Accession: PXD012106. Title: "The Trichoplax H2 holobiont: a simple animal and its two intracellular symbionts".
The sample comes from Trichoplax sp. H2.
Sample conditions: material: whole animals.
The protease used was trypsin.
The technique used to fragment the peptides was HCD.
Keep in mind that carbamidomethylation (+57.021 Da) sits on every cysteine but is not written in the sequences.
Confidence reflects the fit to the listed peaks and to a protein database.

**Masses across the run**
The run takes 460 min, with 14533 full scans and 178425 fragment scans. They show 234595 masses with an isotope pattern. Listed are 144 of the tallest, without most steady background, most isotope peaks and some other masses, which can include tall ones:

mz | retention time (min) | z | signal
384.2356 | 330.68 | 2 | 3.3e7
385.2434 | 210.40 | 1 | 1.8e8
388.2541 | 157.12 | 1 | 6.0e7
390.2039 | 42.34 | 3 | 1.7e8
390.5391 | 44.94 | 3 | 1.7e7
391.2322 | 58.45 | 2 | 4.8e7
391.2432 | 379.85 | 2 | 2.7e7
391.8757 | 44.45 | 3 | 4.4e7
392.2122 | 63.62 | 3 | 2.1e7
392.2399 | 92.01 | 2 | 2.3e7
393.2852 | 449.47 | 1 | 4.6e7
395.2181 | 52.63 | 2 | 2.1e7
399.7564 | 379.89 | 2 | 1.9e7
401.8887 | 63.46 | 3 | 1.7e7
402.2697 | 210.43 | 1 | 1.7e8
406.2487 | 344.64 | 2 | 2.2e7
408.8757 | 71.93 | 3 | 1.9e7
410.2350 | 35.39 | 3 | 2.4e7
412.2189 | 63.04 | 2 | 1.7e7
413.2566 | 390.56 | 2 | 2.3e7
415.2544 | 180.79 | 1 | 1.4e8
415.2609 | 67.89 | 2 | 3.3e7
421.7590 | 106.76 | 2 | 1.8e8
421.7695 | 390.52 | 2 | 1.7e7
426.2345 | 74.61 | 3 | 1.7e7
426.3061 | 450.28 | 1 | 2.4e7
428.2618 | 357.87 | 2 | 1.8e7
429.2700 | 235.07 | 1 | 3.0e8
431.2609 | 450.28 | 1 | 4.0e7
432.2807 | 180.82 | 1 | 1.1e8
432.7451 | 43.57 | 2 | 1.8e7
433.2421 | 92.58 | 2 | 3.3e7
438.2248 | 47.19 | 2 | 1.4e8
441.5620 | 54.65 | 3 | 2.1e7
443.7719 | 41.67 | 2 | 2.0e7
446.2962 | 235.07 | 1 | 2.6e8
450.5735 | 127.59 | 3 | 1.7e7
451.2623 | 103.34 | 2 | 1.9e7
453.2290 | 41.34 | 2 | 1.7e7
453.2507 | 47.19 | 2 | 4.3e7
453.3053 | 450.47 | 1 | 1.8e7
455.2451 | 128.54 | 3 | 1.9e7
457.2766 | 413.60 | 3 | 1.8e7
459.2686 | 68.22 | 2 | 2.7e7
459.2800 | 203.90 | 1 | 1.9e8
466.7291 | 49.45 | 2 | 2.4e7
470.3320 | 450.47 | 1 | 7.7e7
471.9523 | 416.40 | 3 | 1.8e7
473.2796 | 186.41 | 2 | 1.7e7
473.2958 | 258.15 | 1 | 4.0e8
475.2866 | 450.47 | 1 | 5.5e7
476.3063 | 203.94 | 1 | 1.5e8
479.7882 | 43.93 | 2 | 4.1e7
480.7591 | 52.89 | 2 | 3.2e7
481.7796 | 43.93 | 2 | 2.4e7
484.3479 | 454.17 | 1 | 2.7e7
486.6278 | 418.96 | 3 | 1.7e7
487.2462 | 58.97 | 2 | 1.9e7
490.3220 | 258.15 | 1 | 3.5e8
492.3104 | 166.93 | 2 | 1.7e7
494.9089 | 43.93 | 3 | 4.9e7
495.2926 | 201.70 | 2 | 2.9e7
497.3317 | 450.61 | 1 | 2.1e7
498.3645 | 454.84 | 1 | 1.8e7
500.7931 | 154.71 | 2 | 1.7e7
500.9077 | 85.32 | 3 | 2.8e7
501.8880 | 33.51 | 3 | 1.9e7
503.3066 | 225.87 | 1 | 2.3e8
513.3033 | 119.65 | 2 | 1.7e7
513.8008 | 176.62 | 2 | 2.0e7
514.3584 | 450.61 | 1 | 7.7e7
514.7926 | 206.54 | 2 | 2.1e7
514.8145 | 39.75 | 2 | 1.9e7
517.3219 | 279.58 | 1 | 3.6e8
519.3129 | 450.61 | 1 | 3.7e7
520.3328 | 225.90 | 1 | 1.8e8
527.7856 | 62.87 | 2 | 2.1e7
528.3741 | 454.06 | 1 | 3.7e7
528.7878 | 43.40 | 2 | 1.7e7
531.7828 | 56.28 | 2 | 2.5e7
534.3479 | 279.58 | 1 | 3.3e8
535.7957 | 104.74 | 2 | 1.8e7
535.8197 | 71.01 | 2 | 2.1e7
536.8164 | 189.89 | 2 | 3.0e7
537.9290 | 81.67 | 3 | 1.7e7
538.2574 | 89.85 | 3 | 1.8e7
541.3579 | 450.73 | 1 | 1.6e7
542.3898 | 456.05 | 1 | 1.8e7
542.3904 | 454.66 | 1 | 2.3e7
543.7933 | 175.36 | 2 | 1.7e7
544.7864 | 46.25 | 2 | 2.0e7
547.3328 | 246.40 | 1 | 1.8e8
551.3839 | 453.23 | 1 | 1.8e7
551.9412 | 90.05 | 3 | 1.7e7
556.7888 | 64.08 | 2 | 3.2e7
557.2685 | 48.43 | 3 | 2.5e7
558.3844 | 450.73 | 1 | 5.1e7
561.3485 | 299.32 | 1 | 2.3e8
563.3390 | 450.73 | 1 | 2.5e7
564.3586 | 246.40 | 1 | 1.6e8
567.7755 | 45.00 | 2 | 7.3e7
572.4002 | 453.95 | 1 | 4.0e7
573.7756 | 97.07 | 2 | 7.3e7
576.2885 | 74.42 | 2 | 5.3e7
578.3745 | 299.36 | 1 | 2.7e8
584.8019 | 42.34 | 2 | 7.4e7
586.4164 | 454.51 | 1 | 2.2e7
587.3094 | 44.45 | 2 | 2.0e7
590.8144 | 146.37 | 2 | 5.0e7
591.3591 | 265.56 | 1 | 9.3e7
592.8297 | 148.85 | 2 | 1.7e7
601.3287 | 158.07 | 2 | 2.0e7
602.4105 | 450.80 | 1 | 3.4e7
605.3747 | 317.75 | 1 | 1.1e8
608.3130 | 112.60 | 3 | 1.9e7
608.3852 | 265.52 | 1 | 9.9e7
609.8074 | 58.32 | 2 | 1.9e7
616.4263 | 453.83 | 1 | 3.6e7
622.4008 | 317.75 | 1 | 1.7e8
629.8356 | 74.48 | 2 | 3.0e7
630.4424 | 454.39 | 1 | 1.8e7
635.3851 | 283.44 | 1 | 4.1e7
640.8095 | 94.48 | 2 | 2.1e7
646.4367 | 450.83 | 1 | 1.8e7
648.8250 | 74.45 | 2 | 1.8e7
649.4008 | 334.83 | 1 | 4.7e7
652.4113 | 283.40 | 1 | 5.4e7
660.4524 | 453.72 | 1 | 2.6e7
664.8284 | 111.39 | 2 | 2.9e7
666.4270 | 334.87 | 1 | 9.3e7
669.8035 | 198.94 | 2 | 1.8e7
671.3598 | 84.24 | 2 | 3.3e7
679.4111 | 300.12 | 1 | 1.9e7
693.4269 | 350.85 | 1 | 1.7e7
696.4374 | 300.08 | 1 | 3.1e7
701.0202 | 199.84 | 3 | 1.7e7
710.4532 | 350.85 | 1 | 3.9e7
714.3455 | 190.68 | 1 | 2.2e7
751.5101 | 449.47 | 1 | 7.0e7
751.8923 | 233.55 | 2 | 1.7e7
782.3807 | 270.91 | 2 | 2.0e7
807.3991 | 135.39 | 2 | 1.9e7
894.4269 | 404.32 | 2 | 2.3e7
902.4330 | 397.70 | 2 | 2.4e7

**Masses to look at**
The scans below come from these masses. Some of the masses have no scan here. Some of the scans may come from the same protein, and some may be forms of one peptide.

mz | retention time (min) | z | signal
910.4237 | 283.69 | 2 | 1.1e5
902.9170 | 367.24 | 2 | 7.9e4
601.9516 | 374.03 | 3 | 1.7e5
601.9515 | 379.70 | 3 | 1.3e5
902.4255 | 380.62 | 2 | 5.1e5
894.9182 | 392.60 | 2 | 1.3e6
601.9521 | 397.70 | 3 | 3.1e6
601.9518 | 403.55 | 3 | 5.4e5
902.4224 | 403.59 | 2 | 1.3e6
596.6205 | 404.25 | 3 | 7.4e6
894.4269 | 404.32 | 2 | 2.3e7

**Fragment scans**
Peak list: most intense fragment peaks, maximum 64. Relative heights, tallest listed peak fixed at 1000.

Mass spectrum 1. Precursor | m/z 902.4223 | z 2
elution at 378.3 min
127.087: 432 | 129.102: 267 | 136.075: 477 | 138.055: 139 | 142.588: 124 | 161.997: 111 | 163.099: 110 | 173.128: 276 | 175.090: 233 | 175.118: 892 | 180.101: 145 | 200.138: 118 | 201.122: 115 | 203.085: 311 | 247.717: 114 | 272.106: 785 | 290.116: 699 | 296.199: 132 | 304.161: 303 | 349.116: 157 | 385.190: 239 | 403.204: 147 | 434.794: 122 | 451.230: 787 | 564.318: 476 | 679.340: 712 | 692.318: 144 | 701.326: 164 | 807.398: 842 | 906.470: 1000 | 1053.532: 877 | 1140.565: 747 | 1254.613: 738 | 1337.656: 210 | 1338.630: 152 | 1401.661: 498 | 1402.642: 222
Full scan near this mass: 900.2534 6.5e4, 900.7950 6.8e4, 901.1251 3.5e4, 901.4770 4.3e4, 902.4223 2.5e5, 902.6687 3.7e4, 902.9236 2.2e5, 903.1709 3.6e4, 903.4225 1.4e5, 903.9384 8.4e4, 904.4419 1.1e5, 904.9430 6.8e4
Peptide matches:
1. AMSIM(+15.99)NSFVQDIFER	99%
Peak labels:
- 175.118: y1+
- 304.161: y2+
- 451.230: y3+
- 564.318: y4+
- 679.340: y5+
- 807.398: y6+
- 906.470: y7+
- 1053.532: y8+
- 1140.565: y9+
- 1254.613: y10+
- 1401.661: y11+
- 701.326: y11++
- 203.085: b2+
- 290.116: b3+
- 403.204: b4+
- 1337.656: y11-CH4SO+
- 692.318: y11-H2O++
- 272.106: b3-H2O+
- 385.190: b4-H2O+
- 175.090: a2+
- 173.128: SI-CO internal
- 201.122: SI internal
- 349.116: M(+15.99)NS internal

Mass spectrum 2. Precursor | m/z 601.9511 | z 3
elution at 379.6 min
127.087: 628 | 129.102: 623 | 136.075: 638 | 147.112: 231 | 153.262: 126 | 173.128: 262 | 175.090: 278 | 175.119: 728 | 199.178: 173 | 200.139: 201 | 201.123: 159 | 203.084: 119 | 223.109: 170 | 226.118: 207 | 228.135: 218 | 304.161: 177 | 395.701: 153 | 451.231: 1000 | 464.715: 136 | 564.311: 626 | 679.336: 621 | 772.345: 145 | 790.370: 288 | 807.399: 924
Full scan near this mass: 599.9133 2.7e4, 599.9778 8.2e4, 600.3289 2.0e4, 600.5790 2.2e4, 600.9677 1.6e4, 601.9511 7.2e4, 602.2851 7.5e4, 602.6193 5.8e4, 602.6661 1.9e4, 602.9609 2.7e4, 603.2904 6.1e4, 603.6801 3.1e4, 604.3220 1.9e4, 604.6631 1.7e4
The same neutral mass as scan 1, in a different charge state. The peaks in common include that scan's b2+, y1+, y2+, y3+, y4+, y5+ and y6+.
Peptide matches:
1. AMSIM(+15.99)NSFVQDIFER	95%
Peak labels:
- 175.119: y1+
- 304.161: y2+
- 451.231: y3+
- 226.118: y3++
- 564.311: y4+
- 679.336: y5+
- 807.399: y6+
- 203.084: b2+
- 790.370: y6-NH3+
- 175.090: a2+
- 173.128: SI-CO internal
- 200.139: VQ-CO internal
- 201.123: SI internal
- 228.135: VQ internal

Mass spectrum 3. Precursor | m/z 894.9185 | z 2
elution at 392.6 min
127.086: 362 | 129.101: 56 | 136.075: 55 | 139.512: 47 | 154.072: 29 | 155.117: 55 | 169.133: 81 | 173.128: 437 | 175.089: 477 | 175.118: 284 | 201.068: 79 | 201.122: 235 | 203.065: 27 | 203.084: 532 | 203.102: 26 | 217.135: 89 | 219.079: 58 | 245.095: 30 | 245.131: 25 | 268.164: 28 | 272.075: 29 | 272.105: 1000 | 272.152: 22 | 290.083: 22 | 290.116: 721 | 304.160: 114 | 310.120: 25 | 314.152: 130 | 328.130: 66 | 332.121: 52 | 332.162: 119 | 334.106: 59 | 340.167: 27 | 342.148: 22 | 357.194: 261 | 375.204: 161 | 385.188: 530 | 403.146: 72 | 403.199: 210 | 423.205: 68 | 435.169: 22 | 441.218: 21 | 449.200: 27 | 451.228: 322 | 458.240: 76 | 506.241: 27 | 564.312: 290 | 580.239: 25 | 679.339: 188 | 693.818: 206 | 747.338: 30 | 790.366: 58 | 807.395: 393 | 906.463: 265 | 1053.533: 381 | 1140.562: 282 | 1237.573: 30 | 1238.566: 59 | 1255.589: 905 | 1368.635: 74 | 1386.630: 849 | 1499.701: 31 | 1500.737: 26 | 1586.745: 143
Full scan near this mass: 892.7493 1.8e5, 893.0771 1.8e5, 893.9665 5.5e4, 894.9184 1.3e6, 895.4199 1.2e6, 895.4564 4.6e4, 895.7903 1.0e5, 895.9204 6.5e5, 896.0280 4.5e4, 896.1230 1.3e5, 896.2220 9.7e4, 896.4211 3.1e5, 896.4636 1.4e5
Against scan 1, this peptide measures about 15.01 Da lighter. Shared peaks include that scan's y2+, y3+, y4+, y5+, y6+, y7+, y8+ and y9+. Moved by the same mass, divided by the ion's charge: scan 1's y11+ to 1386.630, y11++ to 693.818.
Peptide matches:
1. AMSIMN(+0.98)SFVQDIFER	99%
Peak labels:
- 175.118: y1+
- 304.160: y2+
- 451.228: y3+
- 564.312: y4+
- 679.339: y5+
- 807.395: y6+
- 906.463: y7+
- 1053.533: y8+
- 1140.562: y9+
- 1255.589: y10+
- 1386.630: y11+
- 693.818: y11++
- 1499.701: y12+
- 1586.745: y13+
- 203.084: b2+
- 290.116: b3+
- 403.199: b4+
- 790.366: y6-NH3+
- 1237.573: y10-H2O+
- 1238.566: y10-NH3+
- 272.105: b3-H2O+
- 385.188: b4-H2O+
- 175.089: a2+
- 375.204: a4+
- 173.128: SI-CO internal
- 201.068: MS-H2O internal
- 201.122: SI internal
- 203.065: N(+0.98)S internal
- 217.135: IM-CO internal
- 219.079: MS internal
- 245.131: IM internal
- 314.152: MSI-H2O internal
- 332.162: MSI internal
- 334.106: MN(+0.98)S internal
- 449.200: N(+0.98)SFV internal

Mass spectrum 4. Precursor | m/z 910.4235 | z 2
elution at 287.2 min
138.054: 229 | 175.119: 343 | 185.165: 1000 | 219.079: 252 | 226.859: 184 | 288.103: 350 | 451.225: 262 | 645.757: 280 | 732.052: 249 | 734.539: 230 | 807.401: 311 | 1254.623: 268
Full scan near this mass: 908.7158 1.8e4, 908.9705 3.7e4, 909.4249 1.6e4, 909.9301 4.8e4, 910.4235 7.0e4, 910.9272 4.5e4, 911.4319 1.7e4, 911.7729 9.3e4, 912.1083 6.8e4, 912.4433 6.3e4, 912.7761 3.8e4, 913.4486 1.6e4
Against scan 2, this peptide measures about 16.00 Da heavier. The peaks in common include scan 2's y1+, y3+ and y6+. Shifted by that mass: that scan's b2+ to 219.079.
Peptide matches:
1. AM(+15.99)SIM(+15.99)NSFVQDIFER	90%
Peak labels:
- 175.119: y1+
- 451.225: y3+
- 807.401: y6+
- 1254.623: y10+
- 219.079: b2+
- 288.103: b3-H2O+

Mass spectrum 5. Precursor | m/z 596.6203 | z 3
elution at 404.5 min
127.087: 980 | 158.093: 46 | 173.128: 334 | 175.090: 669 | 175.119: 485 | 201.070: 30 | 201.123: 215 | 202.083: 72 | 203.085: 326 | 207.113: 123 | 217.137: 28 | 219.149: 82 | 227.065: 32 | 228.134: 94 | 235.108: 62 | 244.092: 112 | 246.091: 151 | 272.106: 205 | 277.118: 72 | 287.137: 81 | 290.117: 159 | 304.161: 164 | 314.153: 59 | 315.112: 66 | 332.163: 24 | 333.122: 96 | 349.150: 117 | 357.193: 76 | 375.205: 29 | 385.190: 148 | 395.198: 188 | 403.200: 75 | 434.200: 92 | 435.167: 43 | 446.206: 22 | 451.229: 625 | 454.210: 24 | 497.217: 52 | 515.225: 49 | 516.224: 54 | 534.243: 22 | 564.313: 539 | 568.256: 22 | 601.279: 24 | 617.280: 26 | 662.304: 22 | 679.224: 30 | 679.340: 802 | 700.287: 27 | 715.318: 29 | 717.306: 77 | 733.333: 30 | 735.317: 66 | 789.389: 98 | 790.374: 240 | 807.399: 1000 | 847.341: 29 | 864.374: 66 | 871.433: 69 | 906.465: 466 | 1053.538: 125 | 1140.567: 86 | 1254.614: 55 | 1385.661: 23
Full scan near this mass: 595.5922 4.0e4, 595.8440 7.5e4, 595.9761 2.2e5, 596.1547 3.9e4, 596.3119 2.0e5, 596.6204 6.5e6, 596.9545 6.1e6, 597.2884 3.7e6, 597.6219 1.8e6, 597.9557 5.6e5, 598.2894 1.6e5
Against scan 3, the neutral mass is about 0.98 Da lighter. The peaks in common include that scan's y2+, y3+, y4+, y5+, y6+, y7+, y8+ and y9+. Moved by the same mass: scan 3's y10+ to 1254.614, y11+ to 1385.661.
Peptide matches:
1. AMSIMNSFVQDIFER	99%
Peak labels:
- 175.119: y1+
- 304.161: y2+
- 451.229: y3+
- 564.313: y4+
- 679.340: y5+
- 807.399: y6+
- 906.465: y7+
- 1053.538: y8+
- 1140.567: y9+
- 1254.614: y10+
- 1385.661: y11+
- 203.085: b2+
- 290.117: b3+
- 403.200: b4+
- 534.243: b5+
- 735.317: b7+
- 158.093: y1-NH3+
- 287.137: y2-NH3+
- 434.200: y3-NH3+
- 789.389: y6-H2O+
- 790.374: y6-NH3+
- 395.198: y6-H2O++
- 272.106: b3-H2O+
- 385.190: b4-H2O+
- 717.306: b7-H2O+
- 864.374: b8-H2O+
- 175.090: a2+
- 375.205: a4+
- 173.128: SI-CO internal
- 201.123: SI internal
- 202.083: NS internal
- 207.113: SF-CO internal
- 228.134: VQ internal
- 235.108: SF internal
- 244.092: QD internal
- 246.091: MN internal
- 277.118: FE internal
- 314.153: MSI-H2O internal
- 315.112: MNS-H2O internal
- 332.163: MSI internal
- 333.122: MNS internal
- 349.150: NSF internal
- 446.206: SIMN internal

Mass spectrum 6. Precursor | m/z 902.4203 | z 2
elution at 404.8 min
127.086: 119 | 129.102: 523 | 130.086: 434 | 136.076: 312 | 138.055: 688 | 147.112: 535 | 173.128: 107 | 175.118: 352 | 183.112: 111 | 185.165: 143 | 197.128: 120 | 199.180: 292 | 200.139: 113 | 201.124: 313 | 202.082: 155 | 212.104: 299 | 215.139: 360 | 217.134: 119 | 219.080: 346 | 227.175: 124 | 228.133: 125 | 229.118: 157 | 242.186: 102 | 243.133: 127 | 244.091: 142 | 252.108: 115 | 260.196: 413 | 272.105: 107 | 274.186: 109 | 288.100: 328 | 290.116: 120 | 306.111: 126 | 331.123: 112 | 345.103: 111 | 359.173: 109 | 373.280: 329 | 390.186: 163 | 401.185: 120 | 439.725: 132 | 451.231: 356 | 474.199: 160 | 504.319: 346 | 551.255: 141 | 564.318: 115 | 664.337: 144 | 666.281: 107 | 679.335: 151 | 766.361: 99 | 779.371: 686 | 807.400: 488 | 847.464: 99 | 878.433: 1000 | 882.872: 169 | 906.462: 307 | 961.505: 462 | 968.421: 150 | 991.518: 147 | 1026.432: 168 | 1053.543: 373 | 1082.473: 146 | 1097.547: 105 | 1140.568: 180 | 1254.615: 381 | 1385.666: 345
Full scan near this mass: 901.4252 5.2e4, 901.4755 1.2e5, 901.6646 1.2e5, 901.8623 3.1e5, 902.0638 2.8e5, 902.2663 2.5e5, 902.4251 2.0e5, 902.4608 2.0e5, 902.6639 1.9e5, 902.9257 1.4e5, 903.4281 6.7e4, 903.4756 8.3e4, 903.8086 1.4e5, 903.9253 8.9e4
Same precursor as scan 1, but 27 min later. A modification may sit on another residue here, which would move the fragments between the two sites. Recurring here: that scan's y3+, y4+, y5+, y6+, y7+, y8+, y9+ and y10+.
Peptide matches:
1. AM(+15.99)SIMNSFVQDIFER	99%
Peak labels:
- 175.118: y1+
- 451.231: y3+
- 564.318: y4+
- 679.335: y5+
- 807.400: y6+
- 906.462: y7+
- 1053.543: y8+
- 1140.568: y9+
- 1254.615: y10+
- 1385.666: y11+
- 219.080: b2+
- 306.111: b3+
- 288.100: b3-H2O+
- 401.185: b4-H2O+
- 359.173: IMN internal

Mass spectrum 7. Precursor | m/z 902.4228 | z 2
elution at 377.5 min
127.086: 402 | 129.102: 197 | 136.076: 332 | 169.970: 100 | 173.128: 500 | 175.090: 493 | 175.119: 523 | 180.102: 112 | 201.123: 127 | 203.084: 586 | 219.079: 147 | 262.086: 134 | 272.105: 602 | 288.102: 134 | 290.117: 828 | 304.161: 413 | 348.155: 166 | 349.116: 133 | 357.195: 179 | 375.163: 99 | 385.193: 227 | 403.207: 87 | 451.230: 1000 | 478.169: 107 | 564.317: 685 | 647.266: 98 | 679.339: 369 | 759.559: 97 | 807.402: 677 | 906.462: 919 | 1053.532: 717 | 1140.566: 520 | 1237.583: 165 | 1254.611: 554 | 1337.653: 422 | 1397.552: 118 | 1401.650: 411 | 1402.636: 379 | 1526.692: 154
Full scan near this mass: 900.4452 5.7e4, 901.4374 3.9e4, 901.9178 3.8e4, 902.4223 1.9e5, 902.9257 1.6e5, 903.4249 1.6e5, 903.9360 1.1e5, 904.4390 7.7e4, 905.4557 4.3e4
Same neutral mass as scan 2, at another charge, but 2 min earlier. Recurring here: that scan's b2+, y1+, y2+, y3+, y4+, y5+ and y6+.
Peptide matches:
1. AMSIM(+15.99)NSFVQDIFER	99%
Peak labels:
- 175.119: y1+
- 304.161: y2+
- 451.230: y3+
- 564.317: y4+
- 679.339: y5+
- 807.402: y6+
- 906.462: y7+
- 1053.532: y8+
- 1140.566: y9+
- 1254.611: y10+
- 1401.650: y11+
- 203.084: b2+
- 290.117: b3+
- 403.207: b4+
- 1237.583: y10-NH3+
- 1337.653: y11-CH4SO+
- 272.105: b3-H2O+
- 385.193: b4-H2O+
- 175.090: a2+
- 173.128: SI-CO internal
- 201.123: SI internal
- 219.079: MS internal
- 262.086: M(+15.99)N internal
- 349.116: M(+15.99)NS internal

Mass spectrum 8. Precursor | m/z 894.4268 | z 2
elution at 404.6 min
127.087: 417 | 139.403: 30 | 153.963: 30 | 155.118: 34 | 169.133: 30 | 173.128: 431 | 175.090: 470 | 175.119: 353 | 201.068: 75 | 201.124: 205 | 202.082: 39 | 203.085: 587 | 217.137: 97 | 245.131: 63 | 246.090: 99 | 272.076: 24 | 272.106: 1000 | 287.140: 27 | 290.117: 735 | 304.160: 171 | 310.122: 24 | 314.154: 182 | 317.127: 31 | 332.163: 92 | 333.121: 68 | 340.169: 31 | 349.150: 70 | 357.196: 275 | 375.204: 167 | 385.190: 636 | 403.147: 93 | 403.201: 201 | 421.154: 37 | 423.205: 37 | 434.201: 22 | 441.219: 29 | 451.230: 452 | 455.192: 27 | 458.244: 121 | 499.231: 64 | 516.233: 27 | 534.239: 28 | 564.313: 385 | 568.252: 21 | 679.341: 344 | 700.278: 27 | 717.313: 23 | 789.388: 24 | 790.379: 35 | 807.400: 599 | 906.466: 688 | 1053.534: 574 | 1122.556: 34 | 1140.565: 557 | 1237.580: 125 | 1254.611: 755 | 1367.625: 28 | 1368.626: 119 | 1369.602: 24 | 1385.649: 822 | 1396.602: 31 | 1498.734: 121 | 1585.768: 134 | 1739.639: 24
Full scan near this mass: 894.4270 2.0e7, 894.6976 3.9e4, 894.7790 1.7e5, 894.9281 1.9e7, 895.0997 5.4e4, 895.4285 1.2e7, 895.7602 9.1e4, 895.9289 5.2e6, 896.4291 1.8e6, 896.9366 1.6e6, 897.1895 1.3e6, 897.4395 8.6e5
Same neutral mass as scan 5, in a different charge state and at about the same time. The peaks in common include scan 5's y4+, y5+, y6+, y7+, y8+, y9+, y10+ and y11+.
Peptide matches:
1. AMSIMNSFVQDIFER	99%
Peak labels:
- 175.119: y1+
- 304.160: y2+
- 451.230: y3+
- 564.313: y4+
- 679.341: y5+
- 807.400: y6+
- 906.466: y7+
- 1053.534: y8+
- 1140.565: y9+
- 1254.611: y10+
- 1385.649: y11+
- 1498.734: y12+
- 1585.768: y13+
- 203.085: b2+
- 290.117: b3+
- 403.201: b4+
- 534.239: b5+
- 434.201: y3-NH3+
- 789.388: y6-H2O+
- 790.379: y6-NH3+
- 1122.556: y9-H2O+
- 1237.580: y10-NH3+
- 1368.626: y11-NH3+
- 272.106: b3-H2O+
- 385.190: b4-H2O+
- 516.233: b5-H2O+
- 175.090: a2+
- 375.204: a4+
- 173.128: SI-CO internal
- 201.124: SI internal
- 202.082: NS internal
- 217.137: IM-CO internal
- 245.131: IM internal
- 246.090: MN internal
- 314.154: MSI-H2O internal
- 332.163: MSI internal
- 333.121: MNS internal
- 349.150: NSF internal

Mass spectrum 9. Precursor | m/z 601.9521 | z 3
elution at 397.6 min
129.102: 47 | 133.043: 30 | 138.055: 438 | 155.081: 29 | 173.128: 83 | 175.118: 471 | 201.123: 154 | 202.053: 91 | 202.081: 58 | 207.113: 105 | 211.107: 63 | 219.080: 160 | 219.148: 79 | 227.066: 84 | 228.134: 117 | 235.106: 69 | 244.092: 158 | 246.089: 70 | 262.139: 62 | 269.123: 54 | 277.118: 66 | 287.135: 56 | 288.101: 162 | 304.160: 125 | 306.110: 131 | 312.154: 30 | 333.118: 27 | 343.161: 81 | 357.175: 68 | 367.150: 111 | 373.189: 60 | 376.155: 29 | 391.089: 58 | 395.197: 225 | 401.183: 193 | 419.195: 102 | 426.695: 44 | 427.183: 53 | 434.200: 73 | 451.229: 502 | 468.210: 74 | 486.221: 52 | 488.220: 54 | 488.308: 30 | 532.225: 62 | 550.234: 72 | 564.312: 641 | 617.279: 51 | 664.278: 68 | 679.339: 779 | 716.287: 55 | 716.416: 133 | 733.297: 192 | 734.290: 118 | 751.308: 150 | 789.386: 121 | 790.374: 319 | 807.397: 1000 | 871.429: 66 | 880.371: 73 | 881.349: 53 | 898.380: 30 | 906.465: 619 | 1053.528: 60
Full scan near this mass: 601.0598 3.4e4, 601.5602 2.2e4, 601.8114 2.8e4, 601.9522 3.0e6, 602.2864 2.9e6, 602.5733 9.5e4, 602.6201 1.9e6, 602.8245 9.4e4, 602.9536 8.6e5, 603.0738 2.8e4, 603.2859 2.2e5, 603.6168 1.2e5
The same precursor as scan 2, but 18 min later. A modification may sit on another residue here, which would move the fragments between the two sites. Shared peaks include scan 2's y1+, y2+, y3+, y4+, y5+ and y6+.
Peptide matches:
1. AM(+15.99)SIMNSFVQDIFER	99%
Peak labels:
- 175.118: y1+
- 304.160: y2+
- 451.229: y3+
- 564.312: y4+
- 679.339: y5+
- 807.397: y6+
- 906.465: y7+
- 1053.528: y8+
- 219.080: b2+
- 306.110: b3+
- 419.195: b4+
- 550.234: b5+
- 664.278: b6+
- 751.308: b7+
- 898.380: b8+
- 287.135: y2-NH3+
- 434.200: y3-NH3+
- 789.386: y6-H2O+
- 790.374: y6-NH3+
- 395.197: y6-H2O++
- 155.081: b2-CH4SO+
- 288.101: b3-H2O+
- 401.183: b4-H2O+
- 532.225: b5-H2O+
- 733.297: b7-H2O+
- 880.371: b8-H2O+
- 881.349: b8-NH3+
- 173.128: SI-CO internal
- 201.123: SI internal
- 202.081: NS internal
- 207.113: SF-CO internal
- 228.134: VQ internal
- 235.106: SF internal
- 244.092: QD internal
- 246.089: MN internal
- 277.118: FE internal
- 343.161: VQD internal
- 357.175: QDI internal

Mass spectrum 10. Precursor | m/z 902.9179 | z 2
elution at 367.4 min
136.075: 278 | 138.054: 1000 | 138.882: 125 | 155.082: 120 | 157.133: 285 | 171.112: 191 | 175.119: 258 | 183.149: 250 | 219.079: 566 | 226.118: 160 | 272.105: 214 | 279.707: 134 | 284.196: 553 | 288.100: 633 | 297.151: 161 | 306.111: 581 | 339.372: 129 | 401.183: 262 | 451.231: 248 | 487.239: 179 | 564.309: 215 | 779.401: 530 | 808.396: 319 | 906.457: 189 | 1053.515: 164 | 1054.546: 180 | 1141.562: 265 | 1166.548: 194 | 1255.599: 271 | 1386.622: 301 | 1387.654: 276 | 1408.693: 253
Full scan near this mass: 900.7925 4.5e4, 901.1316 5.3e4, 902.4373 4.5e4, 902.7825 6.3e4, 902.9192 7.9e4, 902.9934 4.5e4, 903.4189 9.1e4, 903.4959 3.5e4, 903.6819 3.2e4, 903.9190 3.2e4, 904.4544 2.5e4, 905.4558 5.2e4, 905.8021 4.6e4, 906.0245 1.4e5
Against scan 9, this peptide measures about 0.99 Da heavier. The peaks in common include scan 9's b2+, b3+, y1+, y3+ and y4+. Moved by the same mass: scan 9's y6+ to 808.396.
Peptide matches:
1. AM(+15.99)SIMNSFVQ(+0.98)DIFER	70%
2. AM(+15.99)SIMN(+0.98)SFVQDIFER	25%
Peak labels, assuming the first:
- 175.119: y1+
- 451.231: y3+
- 564.309: y4+
- 808.396: y6+
- 1141.562: y9+
- 1255.599: y10+
- 1386.622: y11+
- 219.079: b2+
- 306.111: b3+
- 155.082: b2-CH4SO+
- 288.100: b3-H2O+
- 401.183: b4-H2O+

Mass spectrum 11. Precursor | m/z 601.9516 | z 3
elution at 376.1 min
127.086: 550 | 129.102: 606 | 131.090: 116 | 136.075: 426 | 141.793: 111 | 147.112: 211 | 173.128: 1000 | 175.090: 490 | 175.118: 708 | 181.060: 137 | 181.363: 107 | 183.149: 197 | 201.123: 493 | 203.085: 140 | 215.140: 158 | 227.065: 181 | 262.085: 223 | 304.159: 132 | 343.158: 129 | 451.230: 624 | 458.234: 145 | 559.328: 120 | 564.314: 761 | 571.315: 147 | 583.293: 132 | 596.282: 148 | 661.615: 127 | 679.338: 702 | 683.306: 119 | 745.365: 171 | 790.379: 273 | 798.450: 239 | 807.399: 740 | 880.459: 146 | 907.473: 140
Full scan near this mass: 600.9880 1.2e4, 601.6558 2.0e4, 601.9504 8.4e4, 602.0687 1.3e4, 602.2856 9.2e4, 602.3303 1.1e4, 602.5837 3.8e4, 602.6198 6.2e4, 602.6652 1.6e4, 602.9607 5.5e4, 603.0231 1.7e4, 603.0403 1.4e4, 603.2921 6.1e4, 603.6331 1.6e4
Same precursor as scan 2, but 3 min earlier. The peaks in common include that scan's b2+, y1+, y2+, y3+, y4+, y5+ and y6+.
Peptide matches:
1. AMSIM(+15.99)NSFVQDIFER	95%
Peak labels:
- 175.118: y1+
- 304.159: y2+
- 451.230: y3+
- 564.314: y4+
- 679.338: y5+
- 807.399: y6+
- 203.085: b2+
- 790.379: y6-NH3+
- 175.090: a2+
- 596.282: prec-NH3+++
- 173.128: SI-CO internal
- 201.123: SI internal
- 262.085: M(+15.99)N internal
- 343.158: VQD internal

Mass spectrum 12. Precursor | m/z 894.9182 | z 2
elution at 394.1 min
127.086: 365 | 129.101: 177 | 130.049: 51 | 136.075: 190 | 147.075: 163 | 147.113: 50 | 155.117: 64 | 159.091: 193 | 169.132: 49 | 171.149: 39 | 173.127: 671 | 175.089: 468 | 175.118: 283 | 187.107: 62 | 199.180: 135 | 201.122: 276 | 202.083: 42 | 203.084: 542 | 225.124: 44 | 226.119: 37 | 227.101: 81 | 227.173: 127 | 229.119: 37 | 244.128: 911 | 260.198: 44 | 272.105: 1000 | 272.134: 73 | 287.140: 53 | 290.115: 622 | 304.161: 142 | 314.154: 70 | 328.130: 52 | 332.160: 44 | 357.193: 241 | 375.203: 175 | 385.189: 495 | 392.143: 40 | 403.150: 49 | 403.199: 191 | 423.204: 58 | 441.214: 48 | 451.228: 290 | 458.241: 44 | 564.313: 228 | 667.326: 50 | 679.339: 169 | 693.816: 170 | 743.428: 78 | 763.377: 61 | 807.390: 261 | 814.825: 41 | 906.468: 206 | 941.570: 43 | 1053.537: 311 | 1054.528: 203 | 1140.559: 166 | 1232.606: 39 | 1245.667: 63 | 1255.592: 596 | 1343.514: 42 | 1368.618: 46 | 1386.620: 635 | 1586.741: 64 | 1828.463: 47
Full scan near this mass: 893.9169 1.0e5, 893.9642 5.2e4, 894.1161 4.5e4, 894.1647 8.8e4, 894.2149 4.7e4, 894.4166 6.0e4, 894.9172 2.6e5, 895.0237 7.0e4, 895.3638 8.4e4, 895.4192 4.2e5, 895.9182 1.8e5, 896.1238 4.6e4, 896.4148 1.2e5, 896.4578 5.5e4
Same precursor as scan 3, but 2 min later. The peaks in common include that scan's y6+, y7+, y8+, y9+, y10+, y11+, y11++ and y13+.
Peptide matches:
1. AMSIMN(+0.98)SFVQDIFER	99%
Peak labels:
- 175.118: y1+
- 304.161: y2+
- 451.228: y3+
- 564.313: y4+
- 679.339: y5+
- 807.390: y6+
- 906.468: y7+
- 1053.537: y8+
- 1140.559: y9+
- 1255.592: y10+
- 1386.620: y11+
- 693.816: y11++
- 1586.741: y13+
- 203.084: b2+
- 290.115: b3+
- 403.199: b4+
- 1368.618: y11-H2O+
- 272.105: b3-H2O+
- 385.189: b4-H2O+
- 175.089: a2+
- 375.203: a4+
- 173.127: SI-CO internal
- 201.122: SI internal
- 229.119: DI internal
- 314.154: MSI-H2O internal
- 332.160: MSI internal

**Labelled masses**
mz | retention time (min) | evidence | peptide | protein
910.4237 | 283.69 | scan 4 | AM(+15.99)SIM(+15.99)NSFVQDIFER | Histone H2B (B3S2I2)
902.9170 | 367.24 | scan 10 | AM(+15.99)SIMNSFVQ(+0.98)DIFER (site uncertain) | Histone H2B (B3S2I2)
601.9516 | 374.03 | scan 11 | AMSIM(+15.99)NSFVQDIFER | Histone H2B (B3S2I2)
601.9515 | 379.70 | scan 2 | AMSIM(+15.99)NSFVQDIFER | Histone H2B (B3S2I2)
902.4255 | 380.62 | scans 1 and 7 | AMSIM(+15.99)NSFVQDIFER | Histone H2B (B3S2I2)
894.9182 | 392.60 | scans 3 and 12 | AMSIMN(+0.98)SFVQDIFER | Histone H2B (B3S2I2)
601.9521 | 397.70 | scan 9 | AM(+15.99)SIMNSFVQDIFER | Histone H2B (B3S2I2)
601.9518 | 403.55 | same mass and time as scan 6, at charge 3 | AM(+15.99)SIMNSFVQDIFER | Histone H2B (B3S2I2)
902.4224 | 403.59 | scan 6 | AM(+15.99)SIMNSFVQDIFER | Histone H2B (B3S2I2)
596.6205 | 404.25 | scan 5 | AMSIMNSFVQDIFER | Histone H2B (B3S2I2)
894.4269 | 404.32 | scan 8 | AMSIMNSFVQDIFER | Histone H2B (B3S2I2)